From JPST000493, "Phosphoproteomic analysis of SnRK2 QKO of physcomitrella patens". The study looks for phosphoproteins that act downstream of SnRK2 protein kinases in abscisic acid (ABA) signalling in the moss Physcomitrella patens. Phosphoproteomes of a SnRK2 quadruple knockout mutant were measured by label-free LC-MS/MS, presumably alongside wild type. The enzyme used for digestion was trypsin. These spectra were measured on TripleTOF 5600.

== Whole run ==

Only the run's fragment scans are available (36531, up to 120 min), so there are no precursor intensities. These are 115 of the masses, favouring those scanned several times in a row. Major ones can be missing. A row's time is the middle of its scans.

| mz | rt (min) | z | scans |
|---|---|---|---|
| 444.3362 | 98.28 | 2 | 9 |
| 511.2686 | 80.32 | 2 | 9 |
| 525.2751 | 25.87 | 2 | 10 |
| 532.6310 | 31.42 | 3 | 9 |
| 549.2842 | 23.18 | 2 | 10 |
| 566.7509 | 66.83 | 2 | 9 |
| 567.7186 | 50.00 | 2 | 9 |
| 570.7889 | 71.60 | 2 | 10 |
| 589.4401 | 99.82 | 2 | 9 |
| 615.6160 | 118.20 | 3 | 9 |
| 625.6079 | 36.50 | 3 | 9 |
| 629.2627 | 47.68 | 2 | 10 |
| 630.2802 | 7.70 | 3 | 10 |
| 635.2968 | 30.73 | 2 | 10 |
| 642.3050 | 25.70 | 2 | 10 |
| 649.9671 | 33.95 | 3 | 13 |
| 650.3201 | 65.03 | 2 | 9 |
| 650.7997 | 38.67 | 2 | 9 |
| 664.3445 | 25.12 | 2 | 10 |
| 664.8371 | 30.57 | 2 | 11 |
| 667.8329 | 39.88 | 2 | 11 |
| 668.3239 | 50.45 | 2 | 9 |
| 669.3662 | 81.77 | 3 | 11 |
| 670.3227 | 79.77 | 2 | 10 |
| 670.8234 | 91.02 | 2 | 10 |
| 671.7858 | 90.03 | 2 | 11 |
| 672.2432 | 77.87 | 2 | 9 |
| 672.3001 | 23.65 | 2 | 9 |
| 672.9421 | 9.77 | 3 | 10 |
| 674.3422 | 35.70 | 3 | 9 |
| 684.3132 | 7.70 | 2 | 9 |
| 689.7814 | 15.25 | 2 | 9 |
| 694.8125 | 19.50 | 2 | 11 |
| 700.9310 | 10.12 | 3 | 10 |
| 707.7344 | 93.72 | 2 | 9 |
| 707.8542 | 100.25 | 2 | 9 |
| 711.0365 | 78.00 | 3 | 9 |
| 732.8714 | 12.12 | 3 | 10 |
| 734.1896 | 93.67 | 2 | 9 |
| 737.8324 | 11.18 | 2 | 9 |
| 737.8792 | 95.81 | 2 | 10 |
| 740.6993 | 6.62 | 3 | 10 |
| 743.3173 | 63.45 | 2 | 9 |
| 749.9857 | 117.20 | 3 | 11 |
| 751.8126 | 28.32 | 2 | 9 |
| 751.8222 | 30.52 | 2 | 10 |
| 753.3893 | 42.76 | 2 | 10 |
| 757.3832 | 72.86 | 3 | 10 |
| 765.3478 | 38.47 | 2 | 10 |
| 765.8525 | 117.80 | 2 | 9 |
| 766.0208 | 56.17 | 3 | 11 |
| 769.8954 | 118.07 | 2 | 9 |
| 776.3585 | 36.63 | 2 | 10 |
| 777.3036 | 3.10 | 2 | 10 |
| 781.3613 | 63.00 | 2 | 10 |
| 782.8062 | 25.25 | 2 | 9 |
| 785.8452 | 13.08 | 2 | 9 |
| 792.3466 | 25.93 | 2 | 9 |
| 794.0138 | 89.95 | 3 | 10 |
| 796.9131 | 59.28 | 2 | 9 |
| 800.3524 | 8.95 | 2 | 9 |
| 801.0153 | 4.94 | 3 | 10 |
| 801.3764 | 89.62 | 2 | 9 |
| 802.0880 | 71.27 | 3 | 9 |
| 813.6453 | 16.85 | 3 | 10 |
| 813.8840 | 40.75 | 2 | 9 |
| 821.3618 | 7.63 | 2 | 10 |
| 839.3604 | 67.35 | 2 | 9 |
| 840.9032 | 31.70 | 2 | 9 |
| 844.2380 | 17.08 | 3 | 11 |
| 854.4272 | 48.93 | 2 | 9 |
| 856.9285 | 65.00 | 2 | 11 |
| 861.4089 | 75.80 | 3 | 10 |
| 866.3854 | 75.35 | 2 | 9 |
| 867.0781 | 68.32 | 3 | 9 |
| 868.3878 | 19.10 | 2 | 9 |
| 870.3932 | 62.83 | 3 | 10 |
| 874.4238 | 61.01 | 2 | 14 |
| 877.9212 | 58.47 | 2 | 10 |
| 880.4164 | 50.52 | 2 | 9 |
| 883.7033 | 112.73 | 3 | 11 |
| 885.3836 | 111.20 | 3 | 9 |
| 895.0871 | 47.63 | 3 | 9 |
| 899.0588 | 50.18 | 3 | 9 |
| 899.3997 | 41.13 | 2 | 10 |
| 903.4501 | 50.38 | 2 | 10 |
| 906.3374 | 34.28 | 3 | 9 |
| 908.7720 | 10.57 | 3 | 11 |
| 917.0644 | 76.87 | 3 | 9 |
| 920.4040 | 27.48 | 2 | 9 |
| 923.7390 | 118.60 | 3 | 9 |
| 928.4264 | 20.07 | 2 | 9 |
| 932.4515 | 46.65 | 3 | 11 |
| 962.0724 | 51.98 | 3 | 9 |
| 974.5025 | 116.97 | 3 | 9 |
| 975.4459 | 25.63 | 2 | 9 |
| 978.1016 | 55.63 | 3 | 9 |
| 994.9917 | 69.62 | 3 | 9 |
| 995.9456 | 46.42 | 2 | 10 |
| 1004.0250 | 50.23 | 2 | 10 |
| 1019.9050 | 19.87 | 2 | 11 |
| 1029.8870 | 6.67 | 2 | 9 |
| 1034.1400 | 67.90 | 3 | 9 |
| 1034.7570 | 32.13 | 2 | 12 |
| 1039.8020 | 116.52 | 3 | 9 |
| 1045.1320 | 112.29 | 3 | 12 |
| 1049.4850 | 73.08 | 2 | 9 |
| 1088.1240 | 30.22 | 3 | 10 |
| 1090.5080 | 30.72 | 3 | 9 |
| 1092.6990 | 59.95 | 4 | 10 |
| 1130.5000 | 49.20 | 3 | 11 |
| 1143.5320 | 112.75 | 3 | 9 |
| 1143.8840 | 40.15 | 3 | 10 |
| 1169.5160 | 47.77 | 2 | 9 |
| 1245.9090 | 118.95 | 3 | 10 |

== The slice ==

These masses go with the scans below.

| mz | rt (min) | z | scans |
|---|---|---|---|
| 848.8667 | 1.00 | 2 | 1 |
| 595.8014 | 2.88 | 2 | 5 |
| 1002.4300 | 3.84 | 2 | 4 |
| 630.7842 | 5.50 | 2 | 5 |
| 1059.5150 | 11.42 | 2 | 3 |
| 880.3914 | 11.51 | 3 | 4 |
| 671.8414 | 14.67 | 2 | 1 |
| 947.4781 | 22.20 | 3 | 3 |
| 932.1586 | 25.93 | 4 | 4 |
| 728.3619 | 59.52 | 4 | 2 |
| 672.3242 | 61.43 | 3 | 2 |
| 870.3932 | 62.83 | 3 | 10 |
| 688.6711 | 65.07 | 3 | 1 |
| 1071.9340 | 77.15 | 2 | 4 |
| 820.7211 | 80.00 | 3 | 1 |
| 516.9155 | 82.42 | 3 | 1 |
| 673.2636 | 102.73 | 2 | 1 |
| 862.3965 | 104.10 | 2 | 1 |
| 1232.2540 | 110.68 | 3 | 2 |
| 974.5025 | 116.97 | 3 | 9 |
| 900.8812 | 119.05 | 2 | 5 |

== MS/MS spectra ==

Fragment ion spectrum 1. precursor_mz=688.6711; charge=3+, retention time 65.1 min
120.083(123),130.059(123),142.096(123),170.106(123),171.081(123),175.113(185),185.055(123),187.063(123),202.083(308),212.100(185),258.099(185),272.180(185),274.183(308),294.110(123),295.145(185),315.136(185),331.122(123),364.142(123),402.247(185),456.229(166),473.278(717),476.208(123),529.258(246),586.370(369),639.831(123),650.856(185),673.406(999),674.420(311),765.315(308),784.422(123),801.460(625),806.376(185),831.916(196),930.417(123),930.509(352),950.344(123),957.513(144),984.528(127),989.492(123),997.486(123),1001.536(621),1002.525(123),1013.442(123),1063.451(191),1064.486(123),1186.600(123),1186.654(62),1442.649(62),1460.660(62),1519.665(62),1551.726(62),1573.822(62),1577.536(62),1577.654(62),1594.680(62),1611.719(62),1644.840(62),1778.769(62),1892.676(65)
Peak annotations: y2 +VR (274.183) | y3 +Q (402.247) | y4 +A (473.278) | y5 +I (586.370) | y6 +S (673.406) | y7 +Q (801.460) | y8 +E (930.509) | y9 +A (1001.536) | y16^2+ (831.916) | b2 +SN (202.083) | b3 +E (331.122) | b7 (765.315) | b11 (1063.451) | y7-17 (784.422) | y9-17 (984.528) | y16-18 (1644.840) | b2-17 (185.055)
Match: SNEAYAEAGGIAEQSIAQVR (almost certain)

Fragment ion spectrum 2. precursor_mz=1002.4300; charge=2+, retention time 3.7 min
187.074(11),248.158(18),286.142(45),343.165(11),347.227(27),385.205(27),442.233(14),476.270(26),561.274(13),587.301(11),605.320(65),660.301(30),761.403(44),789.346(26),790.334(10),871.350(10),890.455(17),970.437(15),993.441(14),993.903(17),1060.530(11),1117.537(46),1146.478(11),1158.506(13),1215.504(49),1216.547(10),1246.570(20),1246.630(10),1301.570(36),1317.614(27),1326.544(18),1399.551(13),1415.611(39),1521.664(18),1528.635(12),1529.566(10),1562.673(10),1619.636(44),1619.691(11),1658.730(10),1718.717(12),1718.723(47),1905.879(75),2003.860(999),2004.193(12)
Peak annotations: y2 +TK (248.158) | y3 +V (347.227) | y4 +E (476.270) | y5 +E (605.320) | y7 +GV (761.403) | y8 +E (890.455) | y10 +S(+79.97)T (1158.506) | y11 +G (1215.504) | y13 +AE (1415.611) | y15 +GM(+15.99) (1619.636) | y16 +V (1718.717) | b2 +DA (187.074) | b3 +V (286.142) | b4 +V (385.205) | b5 +G (442.233) | b7 +M(+15.99)A (660.301) | b8 +E (789.346) | b14 (1399.551) | y5-18 (587.301) | y10-98 (1060.530) | y11-98 (1117.537) | y12-98 (1246.570) | y12-18 (1326.544) | y13-98 (1317.614) | y15-98 (1521.664) | b14-98 (1301.570) | b17-98 (1658.730) | precursor-64^2+ (970.437) | precursor-18^2+ (993.441) | precursor-17^2+ (993.903) | precursor (2003.860)
Match: DAVVGM(+15.99)AEGS(+79.97)TEGVEEVTK (more likely than not) / DAVVGM(+15.99)AEGST(+79.97)EGVEEVTK (less likely)

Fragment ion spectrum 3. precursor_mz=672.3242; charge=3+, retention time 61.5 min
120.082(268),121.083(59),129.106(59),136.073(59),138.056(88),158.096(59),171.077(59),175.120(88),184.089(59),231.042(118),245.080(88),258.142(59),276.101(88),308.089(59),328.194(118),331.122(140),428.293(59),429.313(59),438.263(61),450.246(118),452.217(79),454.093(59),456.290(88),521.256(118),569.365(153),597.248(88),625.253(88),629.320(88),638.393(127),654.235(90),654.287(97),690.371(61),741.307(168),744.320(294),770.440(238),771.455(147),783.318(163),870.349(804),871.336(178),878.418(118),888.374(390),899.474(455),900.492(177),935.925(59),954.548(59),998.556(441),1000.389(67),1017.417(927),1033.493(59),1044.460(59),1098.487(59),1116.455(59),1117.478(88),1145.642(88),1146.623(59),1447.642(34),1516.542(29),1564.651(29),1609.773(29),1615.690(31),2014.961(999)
Peak annotations: y1 +R (175.120) | y4 +SC(+305.07)L (783.318) | y5 +S (870.349) | y6 +F (1017.417) | b4 (456.290) | b5 +I (569.365) | b7 +SN (770.440) | b8 +E (899.474) | b8^2+ (450.246) | b9 +V (998.556) | b10 +F (1145.642) | y6-17 (1000.389) | y7-18 (1098.487) | b6-18 (638.393) | precursor (2014.961) | imm. F (120.082)
Match: KLDVISNEVFSSC(+305.07)LR (highly likely)

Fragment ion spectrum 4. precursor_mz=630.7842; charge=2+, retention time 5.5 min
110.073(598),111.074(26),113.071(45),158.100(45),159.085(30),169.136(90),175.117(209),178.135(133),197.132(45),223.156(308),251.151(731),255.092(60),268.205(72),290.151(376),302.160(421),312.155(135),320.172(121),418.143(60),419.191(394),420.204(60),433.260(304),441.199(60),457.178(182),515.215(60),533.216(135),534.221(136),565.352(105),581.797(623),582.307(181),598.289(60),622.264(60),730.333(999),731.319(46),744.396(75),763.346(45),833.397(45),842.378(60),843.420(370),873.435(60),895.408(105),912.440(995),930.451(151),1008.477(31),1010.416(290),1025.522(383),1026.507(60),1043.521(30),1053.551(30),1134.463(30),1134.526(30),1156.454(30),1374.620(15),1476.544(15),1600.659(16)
Peak annotations: y1 +R (175.117) | y2 +D (290.151) | y3 +E (419.191) | y4 +D (534.221) | y6 +PV (730.333) | y7 +L (843.420) | y8 +S(+79.97) (1010.416) | b2 +HL (251.151) | b3 +S(+79.97) (418.143) | b7 (842.378) | y8-98 (912.440) | y9-98 (1025.522) | b3-98 (320.172) | b4-98 (433.260) | b7-98 (744.396) | b8-98 (873.435) | a2 (223.156) | precursor-98^2+ (581.797) | precursor-17^2+ (622.264) | int PVD (312.155) | int PVDE (441.199) | imm. H (110.073) | imm. H 13C (111.074)
Match: HLS(+79.97)LPVDEDR (almost certain)

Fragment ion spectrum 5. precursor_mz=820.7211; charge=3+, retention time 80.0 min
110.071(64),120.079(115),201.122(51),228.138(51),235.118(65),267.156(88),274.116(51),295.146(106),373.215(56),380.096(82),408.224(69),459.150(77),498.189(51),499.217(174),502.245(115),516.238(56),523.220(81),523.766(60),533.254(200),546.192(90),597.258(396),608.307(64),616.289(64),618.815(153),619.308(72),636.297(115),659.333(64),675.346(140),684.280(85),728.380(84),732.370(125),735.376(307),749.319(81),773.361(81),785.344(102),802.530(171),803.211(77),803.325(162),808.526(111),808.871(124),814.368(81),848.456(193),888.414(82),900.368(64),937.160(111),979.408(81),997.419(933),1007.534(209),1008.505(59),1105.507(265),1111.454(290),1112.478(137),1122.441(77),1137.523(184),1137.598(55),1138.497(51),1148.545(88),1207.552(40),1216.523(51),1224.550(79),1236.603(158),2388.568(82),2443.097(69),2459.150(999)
Peak annotations: y5 (597.258) | y7 +ST (785.344) | y8 +D (900.368) | y9 +P (997.419) | y9^2+ (499.217) | y10 +N (1111.454) | y11 +L (1224.550) | b5 (523.220) | b7 +LV (735.376) | b8 +L (848.456) | b9 +C(+57.02) (1008.505) | b10 +E (1137.523) | b11 +V (1236.603) | b11^2+ (618.815) | b12^2+ +L (675.346) | b13^2+ +N (732.370) | y9-18 (979.408) | b20-17^2+ (1105.507) | int PH (235.118) | imm. H (110.071)
Match: GDNHVLVLC(+57.02)EVLNPDSTPHETN (almost certain)

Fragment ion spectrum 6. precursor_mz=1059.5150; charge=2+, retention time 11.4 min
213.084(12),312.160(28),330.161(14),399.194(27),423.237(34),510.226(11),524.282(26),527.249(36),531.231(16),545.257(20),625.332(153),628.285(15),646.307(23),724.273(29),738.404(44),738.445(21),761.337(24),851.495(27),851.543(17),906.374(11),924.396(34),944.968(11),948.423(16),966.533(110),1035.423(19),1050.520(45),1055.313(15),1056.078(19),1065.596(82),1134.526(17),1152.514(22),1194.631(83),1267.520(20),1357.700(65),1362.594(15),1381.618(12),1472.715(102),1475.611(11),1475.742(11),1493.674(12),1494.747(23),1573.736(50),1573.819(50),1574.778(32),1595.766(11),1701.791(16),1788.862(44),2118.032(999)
Peak annotations: y3 +FTR (423.237) | y4 +T (524.282) | y5 +T (625.332) | y6 +I (738.404) | y7 +L (851.495) | y8 +D (966.533) | y9 +V (1065.596) | y10 +E (1194.631) | y11 +Y (1357.700) | y12 +D (1472.715) | y15 +SQT (1788.862) | b3 +ETV (330.161) | b5 +SQ (545.257) | b6 +T (646.307) | b7 +D (761.337) | b8 +Y (924.396) | b10 +EV (1152.514) | b11 +D (1267.520) | b13 +LI (1493.674) | b2-18 (213.084) | b3-18 (312.160) | b4-18 (399.194) | b5-18 (527.249) | b6-18 (628.285) | b8-18 (906.374) | b9-18 (1035.423) | b12-18 (1362.594) | precursor-18^2+ (1050.520) | precursor (2118.032)
Match: ETVSQTDYEVDLITTFTR (almost certain)

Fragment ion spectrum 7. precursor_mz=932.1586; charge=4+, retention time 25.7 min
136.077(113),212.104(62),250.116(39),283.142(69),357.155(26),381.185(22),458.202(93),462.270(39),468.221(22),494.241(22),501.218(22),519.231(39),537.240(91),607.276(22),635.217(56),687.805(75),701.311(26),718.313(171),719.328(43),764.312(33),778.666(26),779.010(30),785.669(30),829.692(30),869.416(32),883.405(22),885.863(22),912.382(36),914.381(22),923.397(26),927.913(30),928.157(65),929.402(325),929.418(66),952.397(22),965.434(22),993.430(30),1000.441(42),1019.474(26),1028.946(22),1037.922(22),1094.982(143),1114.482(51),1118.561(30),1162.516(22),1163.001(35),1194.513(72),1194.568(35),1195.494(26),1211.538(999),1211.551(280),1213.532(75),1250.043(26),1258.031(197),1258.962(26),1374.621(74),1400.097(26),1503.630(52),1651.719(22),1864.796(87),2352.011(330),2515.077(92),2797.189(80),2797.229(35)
Peak annotations: y3 +SNH (357.155) | y4 +T (458.202) | y6 +PY (718.313) | y8 +PN (929.418) | y9 +A (1000.441) | y10 +N (1114.482) | y11 +P (1211.538) | y12 +Y (1374.621) | y12^2+ (687.805) | y14 +NY (1651.719) | b4 (381.185) | b5 +S (468.221) | b6 +S(+79.97) (635.217) | b14 (1503.630) | b18^2+ (923.397) | b22^2+ (1094.982) | b23 +Y (2352.011) | b24 +Y (2515.077) | b24^2+ (1258.031) | b27 +PNA (2797.189) | b28^3+ +P (965.434) | y8-17 (912.382) | y11-17 (1194.513) | b6-98 (537.240) | b18-18^2+ (914.381) | b20-18^2+ (993.430) | b21-18^2+ (1028.946) | precursor-17^4+ (927.913) | int NP (212.104) | int PNA (283.142) | imm. Y (136.077) | precursor-17^4+ 13C (928.157)
Match: TAAHSS(+79.97)PPRGPSYNPSTGGTANYYPNAPNPYTSNH (more likely than not) / TAAHSSPPRGPSY(+79.97)NPSTGGTANYYPNAPNPYTSNH (less likely)

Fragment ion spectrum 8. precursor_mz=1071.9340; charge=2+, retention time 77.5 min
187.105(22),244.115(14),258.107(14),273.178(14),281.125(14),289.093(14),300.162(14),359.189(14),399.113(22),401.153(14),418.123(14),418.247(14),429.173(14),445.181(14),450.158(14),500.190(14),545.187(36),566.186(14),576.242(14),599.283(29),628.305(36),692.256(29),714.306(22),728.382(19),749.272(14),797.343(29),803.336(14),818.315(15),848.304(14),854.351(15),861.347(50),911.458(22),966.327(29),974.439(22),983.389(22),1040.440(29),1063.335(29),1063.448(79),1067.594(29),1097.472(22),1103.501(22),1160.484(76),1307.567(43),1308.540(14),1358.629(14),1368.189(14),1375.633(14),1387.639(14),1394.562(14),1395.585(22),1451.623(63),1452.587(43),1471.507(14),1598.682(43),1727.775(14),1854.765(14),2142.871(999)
Peak annotations: y5 (599.283) | y6 +D (714.306) | y7 +M(+15.99) (861.347) | y8 +I (974.439) | y10 +GE (1160.484) | y11 +F (1307.567) | y13 +GS (1451.623) | y14 +F (1598.682) | b5 (545.187) | b6 +F (692.256) | b7 +G (749.272) | b9 +SF (983.389) | b4-17 (399.113) | precursor (2142.871)
Match: DGDQEFGSFGEIM(+15.99)DM(+15.99)YAAK (almost certain)

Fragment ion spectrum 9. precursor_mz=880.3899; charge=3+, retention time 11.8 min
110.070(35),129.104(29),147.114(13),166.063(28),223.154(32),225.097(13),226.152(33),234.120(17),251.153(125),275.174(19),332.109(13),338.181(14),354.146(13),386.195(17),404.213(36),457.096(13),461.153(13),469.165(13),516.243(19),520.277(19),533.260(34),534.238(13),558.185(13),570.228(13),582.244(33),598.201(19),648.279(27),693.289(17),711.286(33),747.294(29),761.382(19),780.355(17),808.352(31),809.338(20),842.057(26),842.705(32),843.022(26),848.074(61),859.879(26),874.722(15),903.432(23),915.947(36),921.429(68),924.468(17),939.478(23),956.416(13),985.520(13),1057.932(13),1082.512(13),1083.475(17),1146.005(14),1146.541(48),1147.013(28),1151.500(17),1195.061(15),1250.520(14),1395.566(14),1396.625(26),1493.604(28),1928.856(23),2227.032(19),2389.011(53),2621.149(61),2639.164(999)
Peak annotations: y1 +K (147.114) | y3 +GA (275.174) | y4 +E (404.213) | y5 +E (533.260) | y6 +D (648.279) | y7 +L (761.382) | y10 +GTY (1082.512) | y13 +PM(+15.99)S(+79.97) (1493.604) | y13^2+ (747.294) | y15^2+ +PK (859.879) | y17 +PL (1928.856) | y20^2+ +EDE (1151.500) | y21 +S (2389.011) | y22^3+ +H (842.705) | b2 +IH (251.153) | b3 +S (338.181) | b4^2+ +E (234.120) | b5 +D (582.244) | b6 +E (711.286) | b7 +P (808.352) | b8 +L (921.429) | y1-18 (129.104) | y17-98^2+ (915.947) | y17-17^2+ (956.416) | y21-98^2+ (1146.005) | b6-18 (693.289) | b8-18 (903.432) | a2 (223.154) | a7 (780.355) | precursor-17^3+ (874.722) | precursor (2639.164) | int SED (332.109) | int SEDE (461.153) | imm. H (110.070)
Match: IHSEDEPLPKPM(+15.99)S(+79.97)GTYLDEEGAK (more likely than not) / IHSEDEPLPKPM(+15.99)SGTY(+79.97)LDEEGAK (less likely) / IHSEDEPLPKPM(+15.99)SGT(+79.97)YLDEEGAK (less likely)

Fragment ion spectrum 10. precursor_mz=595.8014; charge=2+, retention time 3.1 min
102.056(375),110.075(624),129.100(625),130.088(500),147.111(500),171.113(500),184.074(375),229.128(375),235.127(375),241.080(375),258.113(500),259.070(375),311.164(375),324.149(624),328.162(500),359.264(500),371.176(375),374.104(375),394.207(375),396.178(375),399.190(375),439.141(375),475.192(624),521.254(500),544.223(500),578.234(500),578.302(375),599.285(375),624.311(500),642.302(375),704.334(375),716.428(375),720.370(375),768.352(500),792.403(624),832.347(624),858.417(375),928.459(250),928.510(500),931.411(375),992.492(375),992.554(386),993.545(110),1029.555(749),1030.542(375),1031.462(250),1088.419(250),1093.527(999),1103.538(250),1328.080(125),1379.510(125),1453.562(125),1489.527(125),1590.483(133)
Peak annotations: y1 +K (147.111) | y3 +VI (359.264) | y6 +DLE (716.428) | y8 +EM(+15.99) (992.492) | y9 +T (1093.527) | b4 (475.192) | b7 +DLE (832.347) | b8 +V (931.411) | y1-17 (130.088) | a2 (171.113) | imm. E (102.056)
Match: PTEM(+15.99)DLEVIK (almost certain)

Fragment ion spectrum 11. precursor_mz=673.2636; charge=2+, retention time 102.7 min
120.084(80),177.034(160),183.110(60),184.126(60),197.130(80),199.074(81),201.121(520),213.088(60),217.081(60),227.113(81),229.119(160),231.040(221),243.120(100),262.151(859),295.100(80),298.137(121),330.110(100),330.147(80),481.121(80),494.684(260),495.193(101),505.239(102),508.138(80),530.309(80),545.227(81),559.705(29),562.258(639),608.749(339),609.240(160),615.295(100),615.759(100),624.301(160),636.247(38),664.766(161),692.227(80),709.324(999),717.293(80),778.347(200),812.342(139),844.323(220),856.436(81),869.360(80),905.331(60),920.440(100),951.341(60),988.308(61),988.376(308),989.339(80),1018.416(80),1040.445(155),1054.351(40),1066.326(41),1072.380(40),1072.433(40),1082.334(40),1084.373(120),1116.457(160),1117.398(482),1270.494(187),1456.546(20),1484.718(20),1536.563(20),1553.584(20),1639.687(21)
Peak annotations: y2 +SR (262.151) | y4 +QD (505.239) | y5 +G (562.258) | y6 +F (709.324) | y7 +C(+305.07) (1117.398) | b2 +DI (229.119) | b7 (1084.373) | y5-17 (545.227) | b6-18 (951.341) | a2 (201.121)
Match: DIC(+305.07)FGQDSR (highly likely)

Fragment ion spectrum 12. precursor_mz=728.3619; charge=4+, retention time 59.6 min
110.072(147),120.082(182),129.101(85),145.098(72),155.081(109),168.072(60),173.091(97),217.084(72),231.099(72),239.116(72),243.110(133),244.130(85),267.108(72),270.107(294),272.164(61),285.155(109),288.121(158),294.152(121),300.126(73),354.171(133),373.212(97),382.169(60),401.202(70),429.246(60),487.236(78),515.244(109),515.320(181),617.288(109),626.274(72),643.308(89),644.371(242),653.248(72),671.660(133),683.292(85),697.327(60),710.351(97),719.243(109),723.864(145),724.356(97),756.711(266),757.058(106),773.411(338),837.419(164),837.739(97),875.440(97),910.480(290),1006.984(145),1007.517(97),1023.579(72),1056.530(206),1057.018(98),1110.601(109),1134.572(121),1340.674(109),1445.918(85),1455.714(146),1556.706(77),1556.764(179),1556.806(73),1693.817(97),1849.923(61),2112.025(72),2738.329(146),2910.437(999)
Peak annotations: y4 (515.320) | y5 +E (644.371) | y6 +E (773.411) | y7 +H (910.480) | y9 +SL (1110.601) | y11 +ET (1340.674) | y13 +TD (1556.764) | y14 +H (1693.817) | y16 +GV (1849.923) | y17^2+ +Y (1006.984) | y17^3+ (671.660) | y18 +V (2112.025) | y18^2+ (1056.530) | y20^2+ +GV (1134.572) | y20^3+ (756.711) | y22^3+ +NQ (837.419) | y24 +DL (2738.329) | b2 +AT (173.091) | b3 +D (288.121) | b4 +L (401.202) | b5 +N (515.244) | b6 +Q (643.308) | b14 (1455.714) | b2-18 (155.081) | b3-18 (270.107) | b6-17 (626.274) | b7-17 (683.292) | a2 (145.098) | precursor-18^4+ (723.864) | int ET (231.099) | int NQ (243.110) | int HE (267.108) | int QGV (285.155) | imm. H (110.072)
Match: ATDLNQGVVYGVHTDETSLHEELINR (almost certain)

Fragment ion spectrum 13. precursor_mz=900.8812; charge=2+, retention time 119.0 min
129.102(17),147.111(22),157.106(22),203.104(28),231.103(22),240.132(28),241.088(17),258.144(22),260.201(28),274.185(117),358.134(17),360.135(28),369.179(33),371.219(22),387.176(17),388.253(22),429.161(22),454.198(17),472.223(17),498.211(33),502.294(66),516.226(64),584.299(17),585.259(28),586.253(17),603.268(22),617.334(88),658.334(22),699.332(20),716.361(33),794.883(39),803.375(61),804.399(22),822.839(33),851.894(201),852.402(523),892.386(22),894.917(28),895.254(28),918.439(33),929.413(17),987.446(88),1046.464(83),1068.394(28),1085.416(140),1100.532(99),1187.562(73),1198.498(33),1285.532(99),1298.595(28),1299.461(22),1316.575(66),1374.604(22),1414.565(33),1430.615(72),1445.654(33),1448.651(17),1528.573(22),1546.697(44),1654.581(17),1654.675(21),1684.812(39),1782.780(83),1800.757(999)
Peak annotations: y1 +K (147.111) | y2 +L (260.201) | y3 +Q (388.253) | y4 +N (502.294) | y5 +D (617.334) | y7 +GE (803.375) | y9 +S(+79.97)D (1085.416) | y10 +L (1198.498) | y11 +S (1285.532) | y12 +E (1414.565) | y14^2+ +TE (822.839) | b3 +GVT (258.144) | b5 +EE (516.226) | b6 +S (603.268) | b12 (1299.461) | b15 +NQL (1654.675) | y9-98 (987.446) | y9-17 (1068.394) | y10-98 (1100.532) | y11-98 (1187.562) | y12-98 (1316.575) | y13-98 (1445.654) | y14-98 (1546.697) | b3-18 (240.132) | b4-18 (369.179) | b5-18 (498.211) | b6-18 (585.259) | a2 (129.102) | precursor-98^2+ (851.894) | precursor (1800.757) | int DNQ (358.134)
Match: GVTEESLS(+79.97)DGEDNQLK (almost certain)

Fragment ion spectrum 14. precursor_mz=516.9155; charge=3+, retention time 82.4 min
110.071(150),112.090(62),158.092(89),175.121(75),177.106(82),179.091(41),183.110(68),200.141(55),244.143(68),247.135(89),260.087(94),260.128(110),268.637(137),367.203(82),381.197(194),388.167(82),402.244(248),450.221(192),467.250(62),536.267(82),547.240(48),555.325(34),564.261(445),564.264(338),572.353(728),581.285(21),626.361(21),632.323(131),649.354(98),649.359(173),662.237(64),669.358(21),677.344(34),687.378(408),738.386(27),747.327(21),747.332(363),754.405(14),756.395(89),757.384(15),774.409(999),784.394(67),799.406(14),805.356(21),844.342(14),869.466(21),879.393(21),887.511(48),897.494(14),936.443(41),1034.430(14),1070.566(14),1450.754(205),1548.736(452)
Peak annotations: y1 +R (175.121) | y3 +QV (402.244) | y5 +GI (572.353) | y6 +D (687.378) | y7 +S (774.409) | y8 +I (887.511) | b2 +RS (244.143) | b3 +H (381.197) | b5 +S(+79.97)N (662.237) | b6^2+ +I (388.167) | y1-17 (158.092) | y5-17 (555.325) | y6-18 (669.358) | y7-18 (756.395) | y7-17 (757.384) | y10-98 (1070.566) | b4-98 (450.221) | b5-98 (564.264) | b6-98 (677.344) | b7-18 (844.342) | b8-98 (879.393) | b9-98 (936.443) | precursor (1548.736) | int SDG (260.087) | imm. H (110.071)
Match: RSHS(+79.97)NISDGIQVR (almost certain)

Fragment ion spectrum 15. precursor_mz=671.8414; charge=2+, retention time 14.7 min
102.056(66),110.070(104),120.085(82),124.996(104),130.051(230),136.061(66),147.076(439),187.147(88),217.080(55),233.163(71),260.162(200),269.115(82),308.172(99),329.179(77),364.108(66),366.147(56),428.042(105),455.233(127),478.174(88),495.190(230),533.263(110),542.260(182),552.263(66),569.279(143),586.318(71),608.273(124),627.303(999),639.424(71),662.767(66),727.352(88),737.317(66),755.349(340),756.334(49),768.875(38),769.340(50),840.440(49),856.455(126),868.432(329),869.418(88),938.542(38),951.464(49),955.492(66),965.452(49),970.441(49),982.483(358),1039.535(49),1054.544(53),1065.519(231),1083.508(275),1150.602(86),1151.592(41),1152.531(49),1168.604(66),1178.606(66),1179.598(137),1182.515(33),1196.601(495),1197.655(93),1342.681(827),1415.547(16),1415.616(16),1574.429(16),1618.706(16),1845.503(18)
Peak annotations: y1 +Q (147.076) | y2 +L (260.162) | b4 (455.233) | b5 +N (569.279) | b7 +GE (755.349) | b8 +I (868.432) | b9 +N (982.483) | b10 +T (1083.508) | b10^2+ (542.260) | b11 +L (1196.601) | y1-17 (130.051) | b5-17 (552.263) | b9-17 (965.452) | b10-18 (1065.519) | b10-18^2+ (533.263) | b11-18 (1178.606) | b11-17 (1179.598) | a2 (233.163) | a7 (727.352) | a11 (1168.604) | int LGH (308.172) | int INT (329.179) | int GHNG (366.147) | imm. H (110.070)
Match: FLGHNGEINTLQ (almost certain)

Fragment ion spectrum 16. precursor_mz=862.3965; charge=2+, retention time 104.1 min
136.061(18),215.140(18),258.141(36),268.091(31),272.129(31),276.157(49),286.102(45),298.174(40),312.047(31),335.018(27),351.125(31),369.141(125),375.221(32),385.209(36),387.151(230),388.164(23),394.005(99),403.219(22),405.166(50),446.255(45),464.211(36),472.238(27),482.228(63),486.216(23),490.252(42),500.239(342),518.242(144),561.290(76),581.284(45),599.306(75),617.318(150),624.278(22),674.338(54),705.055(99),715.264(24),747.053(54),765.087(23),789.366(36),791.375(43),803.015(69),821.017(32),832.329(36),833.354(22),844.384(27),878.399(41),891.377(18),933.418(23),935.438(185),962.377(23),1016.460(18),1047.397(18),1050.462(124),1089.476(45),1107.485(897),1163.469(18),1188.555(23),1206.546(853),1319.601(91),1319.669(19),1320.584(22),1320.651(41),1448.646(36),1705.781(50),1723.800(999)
Peak annotations: y2 +EK (276.157) | y3 +V (375.221) | y4 +A (446.255) | y5 +D (561.290) | y7 +TQ(+0.98) (791.375) | y8 +S (878.399) | y9 +G (935.438) | y10 +D (1050.462) | y11 +G (1107.485) | y12 +V (1206.546) | b4 (405.166) | b5 +I (518.242) | b6 +V (617.318) | b7 +G (674.338) | b8 +D (789.366) | b10 +GS (933.418) | b15 (1448.646) | y2-18 (258.141) | y11-18 (1089.476) | y12-18 (1188.555) | b3-18 (286.102) | b4-18 (387.151) | b5-18 (500.239) | b6-18 (599.306) | b11-18 (1016.460) | a5 (490.252) | precursor (1723.800) | int TI (215.140) | int IVGD (385.209) | int STTI (403.219)
Match: DSTTIVGDGSTQ(+0.98)DAVEK (almost certain)

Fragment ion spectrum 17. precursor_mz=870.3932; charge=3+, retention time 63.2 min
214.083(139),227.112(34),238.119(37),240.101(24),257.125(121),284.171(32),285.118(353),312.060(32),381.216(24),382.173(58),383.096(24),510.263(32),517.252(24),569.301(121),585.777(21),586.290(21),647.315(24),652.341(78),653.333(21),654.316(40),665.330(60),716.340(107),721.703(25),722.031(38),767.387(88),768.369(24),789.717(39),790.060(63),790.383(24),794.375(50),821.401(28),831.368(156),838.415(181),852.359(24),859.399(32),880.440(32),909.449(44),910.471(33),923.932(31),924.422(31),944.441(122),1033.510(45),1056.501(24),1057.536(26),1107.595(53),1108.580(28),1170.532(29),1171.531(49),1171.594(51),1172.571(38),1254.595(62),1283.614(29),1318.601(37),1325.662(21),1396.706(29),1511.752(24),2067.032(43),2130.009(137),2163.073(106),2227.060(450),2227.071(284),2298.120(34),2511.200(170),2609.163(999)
Peak annotations: y2 +HK (284.171) | y5 +PTS (569.301) | y6 +M(+15.99) (716.340) | y7 +D (831.368) | y8 +L (944.441) | y9 +L (1057.536) | y11 +GG (1171.594) | y11^2+ (586.290) | y12 +M(+15.99) (1318.601) | y17^2+ (859.399) | y18^2+ +E (923.932) | y21 +PSV (2130.009) | y22 +P (2227.071) | y23 +A (2298.120) | b3 +S(+79.97)GS (312.060) | b4 +A (383.096) | y6-64 (652.341) | y21-18^2+ (1056.501) | y22-64 (2163.073) | b3-98 (214.083) | b4-98 (285.118) | b5-98 (382.173) | b8-98 (665.330) | b9-98 (794.375) | precursor (2609.163)
Match: S(+79.97)GSAPPSVEGSLAAM(+15.99)GGLLDM(+15.99)PTSHK (about even) / SGS(+79.97)APPSVEGSLAAM(+15.99)GGLLDM(+15.99)PTSHK (about even)

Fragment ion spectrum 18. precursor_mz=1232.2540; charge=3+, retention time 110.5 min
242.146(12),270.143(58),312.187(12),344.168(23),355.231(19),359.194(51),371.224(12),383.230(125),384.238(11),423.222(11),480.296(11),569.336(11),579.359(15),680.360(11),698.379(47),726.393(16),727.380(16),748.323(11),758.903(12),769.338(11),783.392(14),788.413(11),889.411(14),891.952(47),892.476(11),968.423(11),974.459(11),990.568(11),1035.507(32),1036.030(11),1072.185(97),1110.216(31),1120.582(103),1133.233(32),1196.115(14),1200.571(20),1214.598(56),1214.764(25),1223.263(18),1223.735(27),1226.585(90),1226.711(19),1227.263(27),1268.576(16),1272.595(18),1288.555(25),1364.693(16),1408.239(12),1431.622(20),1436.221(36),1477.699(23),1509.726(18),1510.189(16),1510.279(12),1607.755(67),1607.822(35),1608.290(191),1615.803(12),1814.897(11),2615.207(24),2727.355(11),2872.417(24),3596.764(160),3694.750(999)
Peak annotations: y3 +PDK (359.194) | y5 +PL (569.336) | y6 +E (698.379) | y10 (1120.582) | y16^2+ (891.952) | y19^2+ +ESA (1035.507) | y23^2+ (1214.598) | y26 +LAD (2727.355) | y28^2+ +GS (1436.221) | y29^2+ +M(+15.99) (1509.726) | y31^2+ +PV (1607.755) | b9 (968.423) | y6-18 (680.360) | b3-98 (270.143) | b4-98 (383.230) | b6-98 (579.359) | b7-98 (726.393) | b19-98 (1814.897) | precursor-17^3+ (1226.585) | precursor (3694.750) | int PVM(+15.99) (344.168)
Match: SLS(+79.97)LPVM(+15.99)GSLADTGSIESAPAHEDLPPLDEPLPDK (about even) / S(+79.97)LSLPVM(+15.99)GSLADTGSIESAPAHEDLPPLDEPLPDK (about even)

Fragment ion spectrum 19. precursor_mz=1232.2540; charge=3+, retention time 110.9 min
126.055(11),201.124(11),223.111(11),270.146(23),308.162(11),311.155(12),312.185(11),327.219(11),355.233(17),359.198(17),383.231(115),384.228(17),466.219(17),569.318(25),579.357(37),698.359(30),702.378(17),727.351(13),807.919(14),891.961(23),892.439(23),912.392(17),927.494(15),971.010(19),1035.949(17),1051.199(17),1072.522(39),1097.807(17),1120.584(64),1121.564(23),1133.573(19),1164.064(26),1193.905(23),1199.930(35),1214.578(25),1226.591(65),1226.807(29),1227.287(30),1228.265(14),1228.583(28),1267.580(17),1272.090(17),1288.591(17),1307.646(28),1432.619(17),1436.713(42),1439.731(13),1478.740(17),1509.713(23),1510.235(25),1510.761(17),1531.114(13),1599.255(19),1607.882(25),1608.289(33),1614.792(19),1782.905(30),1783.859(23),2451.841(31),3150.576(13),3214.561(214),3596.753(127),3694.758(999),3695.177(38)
Peak annotations: y3 +PDK (359.198) | y6 +EPL (698.359) | y10 (1120.584) | y14 (1614.792) | y14^2+ (807.919) | y16 +PA (1782.905) | y16^2+ (891.961) | y22^2+ (1164.064) | y23^2+ +T (1214.578) | y24^2+ +D (1272.090) | y25^2+ +A (1307.646) | y29^2+ (1509.713) | y31 +PV (3214.561) | b2 +SL (201.124) | b12 (1267.580) | y31-64 (3150.576) | y31-17^2+ (1599.255) | b3-98 (270.146) | b4-98 (383.231) | b6-98 (579.357) | precursor-17^3+ (1226.591) | precursor (3694.758)
Match: SLS(+79.97)LPVM(+15.99)GSLADTGSIESAPAHEDLPPLDEPLPDK (more likely than not) / S(+79.97)LSLPVM(+15.99)GSLADTGSIESAPAHEDLPPLDEPLPDK (less likely)

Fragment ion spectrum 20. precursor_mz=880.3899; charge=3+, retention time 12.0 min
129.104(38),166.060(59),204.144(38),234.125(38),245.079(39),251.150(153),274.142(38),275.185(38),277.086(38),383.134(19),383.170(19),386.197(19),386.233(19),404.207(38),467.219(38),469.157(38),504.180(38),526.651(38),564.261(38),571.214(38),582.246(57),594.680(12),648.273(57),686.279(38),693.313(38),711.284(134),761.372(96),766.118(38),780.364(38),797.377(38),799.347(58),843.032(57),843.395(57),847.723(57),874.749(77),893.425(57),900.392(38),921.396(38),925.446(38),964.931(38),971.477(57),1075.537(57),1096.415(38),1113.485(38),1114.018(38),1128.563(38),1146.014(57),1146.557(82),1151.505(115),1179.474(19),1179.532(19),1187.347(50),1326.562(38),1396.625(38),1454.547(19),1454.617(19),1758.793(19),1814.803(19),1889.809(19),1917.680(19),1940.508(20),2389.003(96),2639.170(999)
Peak annotations: y4 (404.207) | y6 +DE (648.273) | y7 +L (761.372) | y17^2+ (964.931) | y20^2+ +EDE (1151.505) | y21 +S (2389.003) | b2 +IH (251.150) | b4 +SE (467.219) | b5 +D (582.246) | b6 +E (711.284) | b10 (1146.557) | y4-18 (386.197) | y16-17 (1814.803) | y21-98^2+ (1146.014) | b10-18 (1128.563) | b14-17^2+ (799.347) | precursor-98^3+ (847.723)
Match: IHSEDEPLPKPM(+15.99)S(+79.97)GTYLDEEGAK (about even) / IHSEDEPLPKPM(+15.99)SGT(+79.97)YLDEEGAK (about even)

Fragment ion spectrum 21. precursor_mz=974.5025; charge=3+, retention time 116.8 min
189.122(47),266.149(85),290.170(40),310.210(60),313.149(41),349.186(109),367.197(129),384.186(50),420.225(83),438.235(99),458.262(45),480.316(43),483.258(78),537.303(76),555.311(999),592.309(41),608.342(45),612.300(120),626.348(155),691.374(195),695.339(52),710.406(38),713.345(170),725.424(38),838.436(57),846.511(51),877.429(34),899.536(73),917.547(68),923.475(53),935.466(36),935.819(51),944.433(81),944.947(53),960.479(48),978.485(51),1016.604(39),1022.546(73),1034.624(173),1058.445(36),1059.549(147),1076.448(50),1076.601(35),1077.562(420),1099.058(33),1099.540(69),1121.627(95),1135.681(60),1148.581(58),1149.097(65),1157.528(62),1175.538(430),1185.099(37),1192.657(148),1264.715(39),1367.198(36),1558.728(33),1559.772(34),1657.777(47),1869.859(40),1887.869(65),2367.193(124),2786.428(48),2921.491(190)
Peak annotations: y2 +AV (189.122) | y3 +T (290.170) | y5 +PA (458.262) | y6 +P (555.311) | y7 +A (626.348) | y8 +V (725.424) | y11 +PIV (1034.624) | y12 +T (1135.681) | y13 +E (1264.715) | b11 (1076.448) | b12 +V (1175.538) | b17 (1558.728) | b18 +V (1657.777) | b20 +ET (1887.869) | b25 (2367.193) | y6-18 (537.303) | y7-18 (608.342) | y11-18 (1016.604) | b7-98 (592.309) | b8-98 (691.374) | b10-98 (877.429) | b11-98 (978.485) | b11-18 (1058.445) | b12-98 (1077.562) | b12-18 (1157.528) | b20-18 (1869.859) | b30-18 (2786.428) | precursor (2921.491) | int APP (266.149) | int PIV (310.210) | int PSAG (313.149) | int PPAT (367.197) | int PSAGA (384.186) | int PPATA (438.235) | int PIVVA (480.316) | int PSAGAV (483.258)
Match: VAS(+79.97)PPTGVGETVPSAGAVETPIVVAPPATAV (more likely than not) / VASPPT(+79.97)GVGETVPSAGAVETPIVVAPPATAV (less likely)

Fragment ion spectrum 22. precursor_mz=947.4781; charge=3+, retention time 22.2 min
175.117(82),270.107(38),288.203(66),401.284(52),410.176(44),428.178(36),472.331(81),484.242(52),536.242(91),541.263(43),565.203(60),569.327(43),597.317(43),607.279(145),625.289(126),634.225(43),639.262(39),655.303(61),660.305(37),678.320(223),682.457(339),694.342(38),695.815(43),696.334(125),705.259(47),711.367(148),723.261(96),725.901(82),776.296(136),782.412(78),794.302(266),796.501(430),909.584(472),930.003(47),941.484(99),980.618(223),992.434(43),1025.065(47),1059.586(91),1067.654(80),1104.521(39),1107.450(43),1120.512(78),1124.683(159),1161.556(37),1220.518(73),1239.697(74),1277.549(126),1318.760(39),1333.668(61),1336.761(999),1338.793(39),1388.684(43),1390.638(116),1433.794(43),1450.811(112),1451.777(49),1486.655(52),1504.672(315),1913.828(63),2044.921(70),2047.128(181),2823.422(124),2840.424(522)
Peak annotations: y1 +R (175.117) | y2 +I (288.203) | y3 +L (401.284) | y4 +A (472.331) | y6 +PI (682.457) | y7 +N (796.501) | y8 +I (909.584) | y9 +A (980.618) | y10 +S (1067.654) | y11 +G (1124.683) | y12 +D (1239.697) | y13 +P (1336.761) | y14 +N (1450.811) | y14^2+ (725.901) | y20 (2047.128) | y21^2+ +A (1059.586) | b6 (565.203) | b8 +SA (723.261) | b9 +A (794.302) | b12 +PTD (1107.450) | b13 +L (1220.518) | b14 +G (1277.549) | b15 +L (1390.638) | b16 +N (1504.672) | b22 (2044.921) | y13-18 (1318.760) | y14-17 (1433.794) | b7-18 (634.225) | b8-98 (625.289) | b8-18 (705.259) | b9-98 (696.334) | b9-18 (776.296) | b16-18 (1486.655) | b21-18 (1913.828) | precursor-18^3+ (941.484) | precursor (2840.424) | int PDG (270.107) | int PDGSA (428.178) | int PTDLG (484.242) | int PDGSAI (541.263)
Match: AASS(+79.97)PASAAPTDLGLNPDGSAINPIALIR (more likely than not) / AAS(+79.97)SPASAAPTDLGLNPDGSAINPIALIR (less likely)

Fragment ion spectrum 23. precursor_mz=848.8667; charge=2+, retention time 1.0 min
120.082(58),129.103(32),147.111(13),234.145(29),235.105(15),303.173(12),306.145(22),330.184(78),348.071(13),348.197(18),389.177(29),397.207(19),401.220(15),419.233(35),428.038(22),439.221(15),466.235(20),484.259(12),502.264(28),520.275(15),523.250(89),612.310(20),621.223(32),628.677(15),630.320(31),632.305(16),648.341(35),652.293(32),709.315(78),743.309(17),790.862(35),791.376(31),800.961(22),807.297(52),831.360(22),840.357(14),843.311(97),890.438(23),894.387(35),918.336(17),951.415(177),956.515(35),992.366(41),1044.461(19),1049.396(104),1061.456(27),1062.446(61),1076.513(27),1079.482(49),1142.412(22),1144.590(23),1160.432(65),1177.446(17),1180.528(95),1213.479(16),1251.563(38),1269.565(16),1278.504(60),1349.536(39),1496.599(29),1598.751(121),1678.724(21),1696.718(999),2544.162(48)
Peak annotations: y1 +K (147.111) | y2 +S (234.145) | y3 +Y (397.207) | y5 +GS(+79.97) (621.223) | y7 +GE (807.297) | y9 +GQ (992.366) | y10 +G (1049.396) | y11 +Q (1177.446) | y12 +T (1278.504) | y13 +A (1349.536) | y14 +F (1496.599) | b3 +LSF (348.197) | b4 +A (419.233) | b5 +T (520.275) | b6 +Q (648.341) | b9 +GGQ (890.438) | b11 +GE (1076.513) | y1-18 (129.103) | y4-98 (466.235) | y5-98 (523.250) | y6-98 (652.293) | y7-98 (709.315) | y8-17 (918.336) | y9-98 (894.387) | y10-98 (951.415) | y11-98 (1079.482) | y11-17 (1160.432) | y12-98 (1180.528) | y13-98 (1251.563) | b3-18 (330.184) | b4-18 (401.220) | b5-18 (502.264) | b6-18 (630.320) | precursor-17^2+ (840.357) | precursor (1696.718) | int SFA (306.145) | imm. F (120.082)
Match: LSFATQGGQGEGS(+79.97)YSK (almost certain)

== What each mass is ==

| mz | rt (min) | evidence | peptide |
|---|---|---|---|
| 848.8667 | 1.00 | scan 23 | LSFATQGGQGEGS(+79.97)YSK |
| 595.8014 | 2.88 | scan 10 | PTEM(+15.99)DLEVIK |
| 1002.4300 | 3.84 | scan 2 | DAVVGM(+15.99)AEGS(+79.97)TEGVEEVTK (site uncertain) |
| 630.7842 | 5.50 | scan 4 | HLS(+79.97)LPVDEDR |
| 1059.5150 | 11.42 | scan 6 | ETVSQTDYEVDLITTFTR |
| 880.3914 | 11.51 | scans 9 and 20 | IHSEDEPLPKPM(+15.99)S(+79.97)GTYLDEEGAK (site uncertain) |
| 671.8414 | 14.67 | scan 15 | FLGHNGEINTLQ |
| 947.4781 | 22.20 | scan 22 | AASS(+79.97)PASAAPTDLGLNPDGSAINPIALIR (site uncertain) |
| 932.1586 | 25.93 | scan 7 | TAAHSS(+79.97)PPRGPSYNPSTGGTANYYPNAPNPYTSNH (site uncertain) |
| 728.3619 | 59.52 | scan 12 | ATDLNQGVVYGVHTDETSLHEELINR |
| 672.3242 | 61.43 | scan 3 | KLDVISNEVFSSC(+305.07)LR |
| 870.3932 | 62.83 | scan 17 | S(+79.97)GSAPPSVEGSLAAM(+15.99)GGLLDM(+15.99)PTSHK (site uncertain) |
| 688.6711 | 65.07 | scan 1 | SNEAYAEAGGIAEQSIAQVR |
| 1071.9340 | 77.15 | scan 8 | DGDQEFGSFGEIM(+15.99)DM(+15.99)YAAK |
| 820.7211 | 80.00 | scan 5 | GDNHVLVLC(+57.02)EVLNPDSTPHETN |
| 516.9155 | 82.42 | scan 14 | RSHS(+79.97)NISDGIQVR |
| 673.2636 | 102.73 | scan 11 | DIC(+305.07)FGQDSR |
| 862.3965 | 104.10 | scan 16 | DSTTIVGDGSTQ(+0.98)DAVEK |
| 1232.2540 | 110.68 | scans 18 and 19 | SLS(+79.97)LPVM(+15.99)GSLADTGSIESAPAHEDLPPLDEPLPDK (site uncertain) |
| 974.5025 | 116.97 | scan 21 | VAS(+79.97)PPTGVGETVPSAGAVETPIVVAPPATAV (site uncertain) |
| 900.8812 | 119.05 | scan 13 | GVTEESLS(+79.97)DGEDNQLK |